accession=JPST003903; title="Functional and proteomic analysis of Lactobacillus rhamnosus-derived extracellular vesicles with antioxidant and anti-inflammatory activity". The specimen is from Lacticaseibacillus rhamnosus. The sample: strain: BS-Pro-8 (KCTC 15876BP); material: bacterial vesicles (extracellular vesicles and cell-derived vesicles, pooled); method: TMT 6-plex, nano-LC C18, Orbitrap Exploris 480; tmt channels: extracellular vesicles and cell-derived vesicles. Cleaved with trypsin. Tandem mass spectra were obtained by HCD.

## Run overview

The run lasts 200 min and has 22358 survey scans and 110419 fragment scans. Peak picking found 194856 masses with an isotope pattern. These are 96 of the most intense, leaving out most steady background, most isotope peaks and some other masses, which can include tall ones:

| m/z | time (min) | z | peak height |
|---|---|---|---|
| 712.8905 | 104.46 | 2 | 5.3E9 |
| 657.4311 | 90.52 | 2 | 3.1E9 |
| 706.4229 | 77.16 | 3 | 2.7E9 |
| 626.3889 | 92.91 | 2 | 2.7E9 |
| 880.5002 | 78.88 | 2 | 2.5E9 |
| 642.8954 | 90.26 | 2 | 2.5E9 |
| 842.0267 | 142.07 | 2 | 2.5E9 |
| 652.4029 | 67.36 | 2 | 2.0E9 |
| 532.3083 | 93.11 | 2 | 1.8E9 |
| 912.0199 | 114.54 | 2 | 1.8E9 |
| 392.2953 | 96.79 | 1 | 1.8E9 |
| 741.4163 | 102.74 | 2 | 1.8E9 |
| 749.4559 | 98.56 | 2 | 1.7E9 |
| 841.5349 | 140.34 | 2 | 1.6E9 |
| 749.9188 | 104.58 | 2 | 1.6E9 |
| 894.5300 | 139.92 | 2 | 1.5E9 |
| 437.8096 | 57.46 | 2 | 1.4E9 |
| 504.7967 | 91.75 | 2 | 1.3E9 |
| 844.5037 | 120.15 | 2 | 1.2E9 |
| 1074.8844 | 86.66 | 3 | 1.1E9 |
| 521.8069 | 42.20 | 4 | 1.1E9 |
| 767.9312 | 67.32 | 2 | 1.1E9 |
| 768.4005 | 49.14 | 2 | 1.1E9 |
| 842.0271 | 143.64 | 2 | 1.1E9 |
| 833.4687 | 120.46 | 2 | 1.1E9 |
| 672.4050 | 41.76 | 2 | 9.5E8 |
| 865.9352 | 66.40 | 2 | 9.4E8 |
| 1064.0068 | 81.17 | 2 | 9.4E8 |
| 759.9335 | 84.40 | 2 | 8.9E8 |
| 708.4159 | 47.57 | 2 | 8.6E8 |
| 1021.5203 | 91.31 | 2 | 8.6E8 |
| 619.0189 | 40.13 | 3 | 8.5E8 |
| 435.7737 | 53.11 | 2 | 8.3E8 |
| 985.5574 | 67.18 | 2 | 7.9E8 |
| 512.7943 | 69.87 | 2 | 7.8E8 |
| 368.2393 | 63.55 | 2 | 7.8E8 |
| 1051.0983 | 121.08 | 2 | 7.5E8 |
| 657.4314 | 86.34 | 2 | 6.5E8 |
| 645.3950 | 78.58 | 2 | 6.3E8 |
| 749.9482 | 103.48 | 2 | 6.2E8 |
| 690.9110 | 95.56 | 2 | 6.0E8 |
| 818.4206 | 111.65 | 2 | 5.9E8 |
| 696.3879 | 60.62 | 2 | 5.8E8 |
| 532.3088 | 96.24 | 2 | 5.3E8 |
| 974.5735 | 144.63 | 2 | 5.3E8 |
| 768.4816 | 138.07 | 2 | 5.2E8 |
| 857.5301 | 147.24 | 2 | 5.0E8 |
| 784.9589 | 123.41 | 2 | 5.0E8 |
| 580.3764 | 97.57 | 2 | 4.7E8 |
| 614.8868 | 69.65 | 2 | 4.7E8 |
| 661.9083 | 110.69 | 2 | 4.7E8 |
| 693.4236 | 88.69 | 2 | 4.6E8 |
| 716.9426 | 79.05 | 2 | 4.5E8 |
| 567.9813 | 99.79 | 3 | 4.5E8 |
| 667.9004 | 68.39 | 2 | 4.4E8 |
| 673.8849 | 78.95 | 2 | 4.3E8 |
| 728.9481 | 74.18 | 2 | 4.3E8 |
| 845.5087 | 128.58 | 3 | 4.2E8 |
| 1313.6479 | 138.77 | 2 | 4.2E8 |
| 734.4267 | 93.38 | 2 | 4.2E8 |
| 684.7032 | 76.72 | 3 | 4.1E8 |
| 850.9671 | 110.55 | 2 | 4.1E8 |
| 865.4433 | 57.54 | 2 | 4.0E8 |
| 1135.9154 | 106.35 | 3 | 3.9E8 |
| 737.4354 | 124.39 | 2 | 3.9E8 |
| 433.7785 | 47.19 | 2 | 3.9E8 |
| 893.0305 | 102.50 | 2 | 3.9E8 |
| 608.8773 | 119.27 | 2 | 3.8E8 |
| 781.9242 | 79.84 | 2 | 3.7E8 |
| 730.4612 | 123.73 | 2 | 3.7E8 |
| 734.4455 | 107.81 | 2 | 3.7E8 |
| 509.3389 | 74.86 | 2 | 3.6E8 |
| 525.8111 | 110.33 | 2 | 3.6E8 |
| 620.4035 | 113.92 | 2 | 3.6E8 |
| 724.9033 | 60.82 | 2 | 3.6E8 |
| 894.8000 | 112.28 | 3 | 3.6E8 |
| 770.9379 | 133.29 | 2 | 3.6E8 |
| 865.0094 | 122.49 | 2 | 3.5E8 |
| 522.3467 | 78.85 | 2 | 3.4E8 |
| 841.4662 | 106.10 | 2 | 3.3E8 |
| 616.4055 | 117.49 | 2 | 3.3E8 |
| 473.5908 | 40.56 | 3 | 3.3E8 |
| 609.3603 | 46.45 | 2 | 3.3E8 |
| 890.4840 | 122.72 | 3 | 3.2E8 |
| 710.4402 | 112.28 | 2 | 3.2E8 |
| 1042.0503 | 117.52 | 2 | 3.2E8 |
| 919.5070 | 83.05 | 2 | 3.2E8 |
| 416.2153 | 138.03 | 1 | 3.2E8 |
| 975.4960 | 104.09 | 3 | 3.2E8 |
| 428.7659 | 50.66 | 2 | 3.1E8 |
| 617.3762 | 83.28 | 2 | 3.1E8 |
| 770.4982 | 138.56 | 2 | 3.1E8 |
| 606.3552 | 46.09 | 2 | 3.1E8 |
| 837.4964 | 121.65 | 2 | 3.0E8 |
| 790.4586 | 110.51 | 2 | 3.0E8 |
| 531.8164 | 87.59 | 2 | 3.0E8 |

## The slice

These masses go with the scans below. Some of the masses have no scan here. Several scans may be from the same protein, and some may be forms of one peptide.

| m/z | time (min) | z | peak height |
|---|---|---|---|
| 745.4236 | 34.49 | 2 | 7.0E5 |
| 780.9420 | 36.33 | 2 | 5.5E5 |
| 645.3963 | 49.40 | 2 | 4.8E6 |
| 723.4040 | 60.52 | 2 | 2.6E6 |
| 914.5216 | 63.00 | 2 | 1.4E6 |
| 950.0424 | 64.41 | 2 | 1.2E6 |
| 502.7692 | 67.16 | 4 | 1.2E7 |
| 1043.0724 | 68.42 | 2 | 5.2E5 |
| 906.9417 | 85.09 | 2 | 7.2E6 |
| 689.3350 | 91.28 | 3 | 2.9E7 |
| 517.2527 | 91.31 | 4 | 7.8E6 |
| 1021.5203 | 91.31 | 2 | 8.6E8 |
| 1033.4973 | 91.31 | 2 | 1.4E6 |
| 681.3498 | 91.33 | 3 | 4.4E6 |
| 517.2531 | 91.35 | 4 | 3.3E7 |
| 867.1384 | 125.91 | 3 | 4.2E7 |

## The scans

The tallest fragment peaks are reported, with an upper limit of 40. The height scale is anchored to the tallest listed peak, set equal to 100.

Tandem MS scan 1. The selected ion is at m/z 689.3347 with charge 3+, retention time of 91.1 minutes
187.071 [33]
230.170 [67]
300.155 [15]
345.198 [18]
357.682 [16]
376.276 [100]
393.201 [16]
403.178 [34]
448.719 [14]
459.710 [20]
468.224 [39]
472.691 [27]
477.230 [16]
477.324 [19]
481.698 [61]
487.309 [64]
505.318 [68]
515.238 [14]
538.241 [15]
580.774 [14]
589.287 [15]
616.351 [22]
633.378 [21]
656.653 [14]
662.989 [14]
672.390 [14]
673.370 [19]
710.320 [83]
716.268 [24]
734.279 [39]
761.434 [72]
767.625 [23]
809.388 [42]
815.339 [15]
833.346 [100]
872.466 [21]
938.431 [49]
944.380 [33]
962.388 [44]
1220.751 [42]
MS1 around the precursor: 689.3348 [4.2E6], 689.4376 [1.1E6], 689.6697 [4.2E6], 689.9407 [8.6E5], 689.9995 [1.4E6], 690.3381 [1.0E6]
Marked peaks: 376.276 [y(1)], 505.318 [y(2)], 633.378 [y(3)], 761.434 [y(5)], 345.198 [b(1)], 734.279 [b(4)], 833.346 [b(5)], 962.388 [b(6)], 487.309 [y(2)-H2O], 616.351 [y(3)-NH3], 672.390 [y(4)-H2O], 673.370 [y(4)-NH3], 872.466 [y(6)-H2O], 716.268 [b(4)-H2O], 815.339 [b(5)-H2O], 944.380 [b(6)-H2O], 230.170 [whole tag]
Best hit: [TMT6plex]-DSYDVELTEAGQEK[TMT6plex] + an aluminium ion in place of three protons (+23.958 Da) (site open)
Conf.: high

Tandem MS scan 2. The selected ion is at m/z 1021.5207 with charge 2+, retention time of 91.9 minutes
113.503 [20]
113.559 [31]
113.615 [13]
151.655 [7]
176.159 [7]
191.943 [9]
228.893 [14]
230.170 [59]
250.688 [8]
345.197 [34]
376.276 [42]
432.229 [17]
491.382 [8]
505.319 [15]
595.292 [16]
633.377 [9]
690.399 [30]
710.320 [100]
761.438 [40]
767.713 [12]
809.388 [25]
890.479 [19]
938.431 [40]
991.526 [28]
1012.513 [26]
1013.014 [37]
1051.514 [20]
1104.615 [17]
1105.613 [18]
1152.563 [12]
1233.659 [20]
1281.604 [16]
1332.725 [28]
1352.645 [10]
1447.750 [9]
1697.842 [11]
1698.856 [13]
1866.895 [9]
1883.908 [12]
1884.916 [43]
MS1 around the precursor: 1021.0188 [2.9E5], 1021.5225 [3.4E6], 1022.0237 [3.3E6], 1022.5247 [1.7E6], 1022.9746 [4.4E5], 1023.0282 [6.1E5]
Compared with scan 1, this peptide measures about 23.96 Da lighter. The peaks in common include that scan's b(1), y(1), y(2), y(3) and y(5). Shifted by that mass: scan 1's b(4) to 710.320, b(5) to 809.388, b(6) to 938.431.
Marked peaks: 376.276 [y(1)], 505.319 [y(2)], 633.377 [y(3)], 690.399 [y(4)], 761.438 [y(5)], 890.479 [y(6)], 991.526 [y(7)], 1104.615 [y(8)], 1233.659 [y(9)], 1332.725 [y(10)], 1447.750 [y(11)], 1697.842 [y(13)], 345.197 [b(1)], 432.229 [b(2)], 595.292 [b(3)], 710.320 [b(4)], 809.388 [b(5)], 938.431 [b(6)], 1051.514 [b(7)], 1152.563 [b(8)], 1281.604 [b(9)], 1352.645 [b(10)], 1012.513 [parent-H2O++], 1013.014 [parent-NH3++], 230.170 [whole tag], 1105.613 [y(8) isotope], 1698.856 [y(13) isotope]
Best hit: [TMT6plex]-DSYDVELTEAGQEK[TMT6plex]
Conf.: very high

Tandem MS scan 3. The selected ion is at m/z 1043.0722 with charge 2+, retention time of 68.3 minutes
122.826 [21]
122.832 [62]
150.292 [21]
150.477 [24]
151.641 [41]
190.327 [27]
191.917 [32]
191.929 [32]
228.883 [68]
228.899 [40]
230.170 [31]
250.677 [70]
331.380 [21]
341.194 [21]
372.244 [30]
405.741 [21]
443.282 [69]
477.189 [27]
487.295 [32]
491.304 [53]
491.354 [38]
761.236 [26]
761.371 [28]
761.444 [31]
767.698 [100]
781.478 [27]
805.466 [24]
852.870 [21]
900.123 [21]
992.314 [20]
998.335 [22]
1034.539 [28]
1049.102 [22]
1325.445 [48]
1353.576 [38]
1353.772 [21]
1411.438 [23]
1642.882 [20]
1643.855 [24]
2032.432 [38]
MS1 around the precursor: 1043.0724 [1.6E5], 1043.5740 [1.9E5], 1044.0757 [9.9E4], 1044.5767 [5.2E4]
Marked peaks: 491.304 [y(2)], 805.466 [y(6)], 1034.539 [y(9)], 1642.882 [y(17)], 372.244 [b(2)], 443.282 [b(3)], 781.478 [b(7)], 230.170 [whole tag]
Best hit: [TMT6plex]-AAAPVAAGAAAGGDAAATK[TMT6plex]D
Conf.: moderate

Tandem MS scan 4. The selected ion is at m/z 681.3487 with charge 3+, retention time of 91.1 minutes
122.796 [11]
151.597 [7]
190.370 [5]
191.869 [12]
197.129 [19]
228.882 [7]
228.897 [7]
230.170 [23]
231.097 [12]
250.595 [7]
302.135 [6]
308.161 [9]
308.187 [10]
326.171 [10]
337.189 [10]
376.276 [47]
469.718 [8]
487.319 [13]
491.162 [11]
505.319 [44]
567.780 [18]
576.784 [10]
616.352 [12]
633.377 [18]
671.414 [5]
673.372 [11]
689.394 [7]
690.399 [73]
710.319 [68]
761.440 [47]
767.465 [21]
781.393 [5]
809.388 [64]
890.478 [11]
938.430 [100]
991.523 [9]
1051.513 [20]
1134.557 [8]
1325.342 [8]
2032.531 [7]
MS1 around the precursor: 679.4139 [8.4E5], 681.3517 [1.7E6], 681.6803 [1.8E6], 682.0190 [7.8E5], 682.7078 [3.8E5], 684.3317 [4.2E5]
The same neutral mass as scan 2, in a different charge state. The peaks in common include scan 2's b(7), y(1), y(2), y(3), y(4), y(5), y(6) and y(7).
Marked peaks: 376.276 [y(1)], 505.319 [y(2)], 633.377 [y(3)], 690.399 [y(4)], 761.440 [y(5)], 890.478 [y(6)], 991.523 [y(7)], 710.319 [b(4)], 809.388 [b(5)], 938.430 [b(6)], 1051.513 [b(7)], 616.352 [y(3)-NH3], 308.187 [y(3)-H2O++], 673.372 [y(4)-NH3], 337.189 [y(4)-NH3++], 1134.557 [b(8)-H2O], 781.393 [a(5)], 231.097 [internal TE], 302.135 [internal TEA], 230.170 [whole tag]
Best hit: [TMT6plex]-DSYDVELTEAGQEK[TMT6plex]
Conf.: very high

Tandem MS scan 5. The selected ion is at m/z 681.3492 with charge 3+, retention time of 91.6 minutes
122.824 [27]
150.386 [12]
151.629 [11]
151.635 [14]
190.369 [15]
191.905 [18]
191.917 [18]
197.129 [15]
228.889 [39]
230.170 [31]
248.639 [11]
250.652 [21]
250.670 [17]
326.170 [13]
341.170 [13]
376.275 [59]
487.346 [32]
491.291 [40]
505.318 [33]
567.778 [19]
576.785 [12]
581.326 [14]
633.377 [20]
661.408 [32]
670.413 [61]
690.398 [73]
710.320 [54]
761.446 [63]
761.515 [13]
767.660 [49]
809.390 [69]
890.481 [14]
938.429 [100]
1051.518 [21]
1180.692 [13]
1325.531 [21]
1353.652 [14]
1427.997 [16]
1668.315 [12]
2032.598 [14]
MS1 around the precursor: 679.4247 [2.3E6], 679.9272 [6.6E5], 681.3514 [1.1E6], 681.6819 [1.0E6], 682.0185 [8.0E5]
The same neutral mass as scan 2, at another charge and at about the same time. Shared peaks include scan 2's b(5), b(6), b(7), y(1), y(2), y(3), y(4) and y(6).
Marked peaks: 376.275 [y(1)], 505.318 [y(2)], 633.377 [y(3)], 690.398 [y(4)], 890.481 [y(6)], 710.320 [b(4)], 809.390 [b(5)], 938.429 [b(6)], 1051.518 [b(7)], 230.170 [whole tag]
Best hit: [TMT6plex]-DSYDVELTEAGQEK[TMT6plex]
Conf.: very high

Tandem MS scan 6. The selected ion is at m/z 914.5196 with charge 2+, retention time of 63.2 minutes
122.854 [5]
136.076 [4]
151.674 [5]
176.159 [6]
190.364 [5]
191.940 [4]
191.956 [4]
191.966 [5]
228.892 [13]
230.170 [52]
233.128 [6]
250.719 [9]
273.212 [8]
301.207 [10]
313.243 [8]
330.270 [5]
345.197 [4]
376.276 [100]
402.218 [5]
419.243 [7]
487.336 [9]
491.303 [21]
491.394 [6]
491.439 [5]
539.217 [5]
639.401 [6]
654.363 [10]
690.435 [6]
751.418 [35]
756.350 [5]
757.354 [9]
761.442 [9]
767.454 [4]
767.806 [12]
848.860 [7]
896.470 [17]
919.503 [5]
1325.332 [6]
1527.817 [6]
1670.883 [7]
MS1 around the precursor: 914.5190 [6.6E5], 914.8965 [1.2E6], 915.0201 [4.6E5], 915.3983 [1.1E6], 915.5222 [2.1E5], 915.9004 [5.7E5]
Marked peaks: 376.276 [y(1)], 690.435 [y(5)], 919.503 [y(8)], 1527.817 [y(16)], 301.207 [b(1)], 639.401 [b(5)], 767.454 [b(7)], 273.212 [a(1)], 230.170 [whole tag]
Best hit: [TMT6plex]-APVAAGAAAGGDAAATK[TMT6plex]
Conf.: moderate

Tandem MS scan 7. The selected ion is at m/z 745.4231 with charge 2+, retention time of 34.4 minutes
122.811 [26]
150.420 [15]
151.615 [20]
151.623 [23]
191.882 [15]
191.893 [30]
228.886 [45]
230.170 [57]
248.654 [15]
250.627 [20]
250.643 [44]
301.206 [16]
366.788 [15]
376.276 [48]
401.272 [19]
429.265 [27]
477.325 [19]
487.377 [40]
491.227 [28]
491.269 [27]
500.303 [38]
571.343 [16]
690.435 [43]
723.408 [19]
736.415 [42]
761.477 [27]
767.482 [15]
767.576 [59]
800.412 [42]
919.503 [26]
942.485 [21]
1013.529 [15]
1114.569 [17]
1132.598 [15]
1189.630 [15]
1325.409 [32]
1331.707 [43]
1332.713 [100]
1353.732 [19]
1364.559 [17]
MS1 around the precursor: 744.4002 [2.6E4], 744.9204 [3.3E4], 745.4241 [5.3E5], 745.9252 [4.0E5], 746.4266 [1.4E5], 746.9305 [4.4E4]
Marked peaks: 376.276 [y(1)], 477.325 [y(2)], 690.435 [y(5)], 919.503 [y(8)], 1189.630 [y(12)], 301.206 [b(1)], 429.265 [b(3)], 500.303 [b(4)], 571.343 [b(5)], 800.412 [b(8)], 942.485 [b(10)], 1013.529 [b(11)], 1114.569 [b(12)], 401.272 [a(3)], 736.415 [parent-H2O++], 230.170 [whole tag]
Best hit: [TMT6plex]-AGAAAGGDAAATK[TMT6plex]
Conf.: very high

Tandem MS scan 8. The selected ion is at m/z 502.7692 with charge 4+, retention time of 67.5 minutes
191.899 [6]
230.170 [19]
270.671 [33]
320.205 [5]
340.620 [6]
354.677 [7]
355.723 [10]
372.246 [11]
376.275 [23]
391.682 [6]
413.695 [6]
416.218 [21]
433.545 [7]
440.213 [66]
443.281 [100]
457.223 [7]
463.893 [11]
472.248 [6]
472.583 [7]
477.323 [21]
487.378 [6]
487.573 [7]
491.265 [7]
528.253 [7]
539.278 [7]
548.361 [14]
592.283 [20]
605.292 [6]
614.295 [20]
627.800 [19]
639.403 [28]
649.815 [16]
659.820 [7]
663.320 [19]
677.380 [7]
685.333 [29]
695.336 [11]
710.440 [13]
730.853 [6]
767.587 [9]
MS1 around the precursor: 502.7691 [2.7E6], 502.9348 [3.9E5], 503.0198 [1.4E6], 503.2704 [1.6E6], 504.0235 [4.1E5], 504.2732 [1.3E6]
Marked peaks: 376.275 [y(1)], 477.323 [y(2)], 548.361 [y(3)], 614.295 [y(12)++], 649.815 [y(13)++], 685.333 [y(14)++], 372.246 [b(2)], 443.281 [b(3)], 639.403 [b(5)], 710.440 [b(6)], 413.695 [y(6)-NH3++], 605.292 [y(12)-H2O++], 230.170 [whole tag]
Best hit: [TMT6plex]-AAAPVAAGAAAGGDAAATK[TMT6plex], carrying a calcium ion in place of two protons (+37.947 Da) at an undetermined site
Conf.: low

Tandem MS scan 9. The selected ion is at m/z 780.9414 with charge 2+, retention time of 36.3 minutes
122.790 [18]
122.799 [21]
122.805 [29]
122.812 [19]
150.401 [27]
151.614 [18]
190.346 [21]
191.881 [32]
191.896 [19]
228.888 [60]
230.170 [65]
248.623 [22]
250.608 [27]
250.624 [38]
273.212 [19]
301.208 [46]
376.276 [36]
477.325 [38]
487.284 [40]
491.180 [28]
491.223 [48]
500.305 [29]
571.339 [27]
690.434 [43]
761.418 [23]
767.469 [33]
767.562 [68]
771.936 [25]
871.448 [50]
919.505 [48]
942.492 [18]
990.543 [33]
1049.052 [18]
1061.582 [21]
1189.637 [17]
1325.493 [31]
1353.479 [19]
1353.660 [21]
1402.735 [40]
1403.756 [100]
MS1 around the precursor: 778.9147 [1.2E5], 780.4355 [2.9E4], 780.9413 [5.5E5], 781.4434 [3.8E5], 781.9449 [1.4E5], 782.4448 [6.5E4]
Relative to scan 7, the neutral mass is about 71.04 Da heavier. Recurring here: scan 7's b(1), y(1), y(2), y(5), y(8) and y(12). Shifted by that mass: scan 7's b(3) to 500.305 (b(4) here), b(4) to 571.339 (b(5) here), b(8) to 871.448 (b(9) here).
Marked peaks: 376.276 [y(1)], 477.325 [y(2)], 690.434 [y(5)], 919.505 [y(8)], 990.543 [y(9)], 1061.582 [y(10)], 1189.637 [y(12)], 301.208 [b(1)], 500.305 [b(4)], 571.339 [b(5)], 871.448 [b(9)], 942.492 [b(10)], 273.212 [a(1)], 771.936 [parent-H2O++], 230.170 [whole tag]
Best hit: [TMT6plex]-AAGAAAGGDAAATK[TMT6plex]
Conf.: very high

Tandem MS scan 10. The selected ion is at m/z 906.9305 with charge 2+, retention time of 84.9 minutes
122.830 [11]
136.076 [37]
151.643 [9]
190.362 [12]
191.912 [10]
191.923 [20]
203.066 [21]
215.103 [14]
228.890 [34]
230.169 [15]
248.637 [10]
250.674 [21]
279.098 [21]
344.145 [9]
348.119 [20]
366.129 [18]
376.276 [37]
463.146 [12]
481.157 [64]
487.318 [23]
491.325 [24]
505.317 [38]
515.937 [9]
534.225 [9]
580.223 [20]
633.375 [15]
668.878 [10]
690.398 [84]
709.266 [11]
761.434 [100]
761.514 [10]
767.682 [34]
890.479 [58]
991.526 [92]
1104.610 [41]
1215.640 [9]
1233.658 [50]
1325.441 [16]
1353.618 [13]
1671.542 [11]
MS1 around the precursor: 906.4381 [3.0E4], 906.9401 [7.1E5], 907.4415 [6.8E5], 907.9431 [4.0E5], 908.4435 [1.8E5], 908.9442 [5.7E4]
Relative to scan 4, this peptide measures about 229.18 Da lighter. Shared peaks include scan 4's y(1), y(2), y(3), y(4), y(5), y(6) and y(7). Shifted by that mass: that scan's b(5) to 580.223, b(6) to 709.266.
Marked peaks: 376.276 [y(1)], 505.317 [y(2)], 633.375 [y(3)], 690.398 [y(4)], 761.434 [y(5)], 890.479 [y(6)], 991.526 [y(7)], 1104.610 [y(8)], 1233.658 [y(9)], 203.066 [b(2)], 366.129 [b(3)], 481.157 [b(4)], 580.223 [b(5)], 709.266 [b(6)], 1215.640 [y(9)-H2O], 348.119 [b(3)-H2O], 463.146 [b(4)-H2O], 215.103 [internal DV], 279.098 [internal YD], 344.145 [internal DVE], 136.076 [Imm-Y], 230.169 [whole tag]
Best hit: DSYDVELTEAGQEK[TMT6plex]
Conf.: high

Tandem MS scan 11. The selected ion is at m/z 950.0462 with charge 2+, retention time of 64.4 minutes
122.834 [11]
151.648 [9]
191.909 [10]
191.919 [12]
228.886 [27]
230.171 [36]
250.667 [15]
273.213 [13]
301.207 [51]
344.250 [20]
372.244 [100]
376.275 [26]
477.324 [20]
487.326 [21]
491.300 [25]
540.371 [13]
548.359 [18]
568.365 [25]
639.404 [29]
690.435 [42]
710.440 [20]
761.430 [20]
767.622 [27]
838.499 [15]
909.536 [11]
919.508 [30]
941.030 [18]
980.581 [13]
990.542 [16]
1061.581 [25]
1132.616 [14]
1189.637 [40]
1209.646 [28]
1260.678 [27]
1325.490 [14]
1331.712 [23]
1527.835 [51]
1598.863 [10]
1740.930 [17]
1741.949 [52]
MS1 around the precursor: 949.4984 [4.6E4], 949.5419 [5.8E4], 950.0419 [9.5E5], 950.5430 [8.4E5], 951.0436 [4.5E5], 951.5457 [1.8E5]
Compared with scan 9, this peptide measures about 338.21 Da heavier. Shared peaks include scan 9's b(1), y(1), y(2), y(5), y(8), y(9), y(10) and y(12). Moved by the same mass: that scan's b(4) to 838.499 (b(8) here), b(5) to 909.536 (b(9) here), b(9) to 1209.646 (b(13) here).
Marked peaks: 376.275 [y(1)], 477.324 [y(2)], 548.359 [y(3)], 690.435 [y(5)], 919.508 [y(8)], 990.542 [y(9)], 1061.581 [y(10)], 1132.616 [y(11)], 1189.637 [y(12)], 1260.678 [y(13)], 1331.712 [y(14)], 1527.835 [y(16)], 1598.863 [y(17)], 301.207 [b(1)], 372.244 [b(2)], 568.365 [b(4)], 639.404 [b(5)], 710.440 [b(6)], 838.499 [b(8)], 909.536 [b(9)], 980.581 [b(10)], 1209.646 [b(13)], 273.213 [a(1)], 344.250 [a(2)], 540.371 [a(4)], 941.030 [parent-H2O++], 230.171 [whole tag]
Best hit: [TMT6plex]-AAPVAAGAAAGGDAAATK[TMT6plex]
Conf.: very high

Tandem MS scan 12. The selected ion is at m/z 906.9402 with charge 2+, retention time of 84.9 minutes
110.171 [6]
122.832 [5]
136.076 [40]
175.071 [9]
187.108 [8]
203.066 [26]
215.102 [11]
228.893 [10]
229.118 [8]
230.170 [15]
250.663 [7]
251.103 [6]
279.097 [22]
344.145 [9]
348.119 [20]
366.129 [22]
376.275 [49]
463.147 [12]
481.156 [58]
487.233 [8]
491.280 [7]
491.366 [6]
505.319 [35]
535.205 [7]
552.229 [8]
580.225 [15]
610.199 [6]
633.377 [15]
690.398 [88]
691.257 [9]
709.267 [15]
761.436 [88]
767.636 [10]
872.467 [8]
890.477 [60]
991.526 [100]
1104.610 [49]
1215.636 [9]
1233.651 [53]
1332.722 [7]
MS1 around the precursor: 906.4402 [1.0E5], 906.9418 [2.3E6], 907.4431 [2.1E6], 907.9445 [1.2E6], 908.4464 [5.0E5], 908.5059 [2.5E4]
Same precursor as scan 10 and at about the same time. Recurring here: that scan's y(2), y(3), y(4), y(5), y(6), y(7), y(8) and y(9).
Marked peaks: 376.275 [y(1)], 505.319 [y(2)], 633.377 [y(3)], 690.398 [y(4)], 761.436 [y(5)], 890.477 [y(6)], 991.526 [y(7)], 1104.610 [y(8)], 1233.651 [y(9)], 1332.722 [y(10)], 203.066 [b(2)], 366.129 [b(3)], 481.156 [b(4)], 580.225 [b(5)], 709.267 [b(6)], 872.467 [y(6)-H2O], 1215.636 [y(9)-H2O], 348.119 [b(3)-H2O], 463.147 [b(4)-H2O], 691.257 [b(6)-H2O], 175.071 [a(2)], 552.229 [a(5)], 187.108 [internal DV-CO], 215.102 [internal DV], 229.118 [internal VE], 251.103 [internal SY], 279.097 [internal YD], 344.145 [internal DVE], 136.076 [Imm-Y], 230.170 [whole tag]
Best hit: DSYDVELTEAGQEK[TMT6plex]
Conf.: very high

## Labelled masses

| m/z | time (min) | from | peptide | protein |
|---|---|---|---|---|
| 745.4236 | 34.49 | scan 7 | [TMT6plex]-AGAAAGGDAAATK[TMT6plex] | rplL |
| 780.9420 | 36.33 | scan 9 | [TMT6plex]-AAGAAAGGDAAATK[TMT6plex] | rplL |
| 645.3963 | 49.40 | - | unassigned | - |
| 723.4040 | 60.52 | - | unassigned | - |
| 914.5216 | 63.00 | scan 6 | [TMT6plex]-APVAAGAAAGGDAAATK[TMT6plex] (uncertain) | rplL, if the peptide is right |
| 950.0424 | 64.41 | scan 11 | [TMT6plex]-AAPVAAGAAAGGDAAATK[TMT6plex] | rplL |
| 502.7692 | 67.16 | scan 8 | [TMT6plex]-AAAPVAAGAAAGGDAAATK[TMT6plex], carrying a calcium ion in place of two protons (+37.947 Da) at an undetermined site (only a guess) | rplL, if the peptide is right |
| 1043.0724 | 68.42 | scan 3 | [TMT6plex]-AAAPVAAGAAAGGDAAATK[TMT6plex]D (uncertain) | rplL, if the peptide is right |
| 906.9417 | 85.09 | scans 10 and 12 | DSYDVELTEAGQEK[TMT6plex] | rplL |
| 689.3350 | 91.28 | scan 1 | [TMT6plex]-DSYDVELTEAGQEK[TMT6plex] and an aluminium ion in place of three protons (+23.958 Da), position not fixed by the fragments | rplL |
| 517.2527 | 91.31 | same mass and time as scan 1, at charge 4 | [TMT6plex]-DSYDVELTEAGQEK[TMT6plex] + an aluminium ion in place of three protons (+23.958 Da) (site open) | rplL |
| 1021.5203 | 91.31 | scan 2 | [TMT6plex]-DSYDVELTEAGQEK[TMT6plex] | rplL |
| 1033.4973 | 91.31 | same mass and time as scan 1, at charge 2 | [TMT6plex]-DSYDVELTEAGQEK[TMT6plex] with an aluminium ion in place of three protons (+23.958 Da); the site is not settled | rplL |
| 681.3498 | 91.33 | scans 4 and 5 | [TMT6plex]-DSYDVELTEAGQEK[TMT6plex] | rplL |
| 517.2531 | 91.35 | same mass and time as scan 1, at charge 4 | [TMT6plex]-DSYDVELTEAGQEK[TMT6plex] + an aluminium ion in place of three protons (+23.958 Da) (site open) | rplL |
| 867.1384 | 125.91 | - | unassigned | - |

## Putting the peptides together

- Scans 1, 2, 4, 5, 7, 9, 10, 11 and 12: 4 peptides of Large ribosomal subunit protein bL12 (rplL, A0A171J6U3). These scans cover residues 36-67 of its 122 residues. Scans 3, 6 and 8 may belong here too.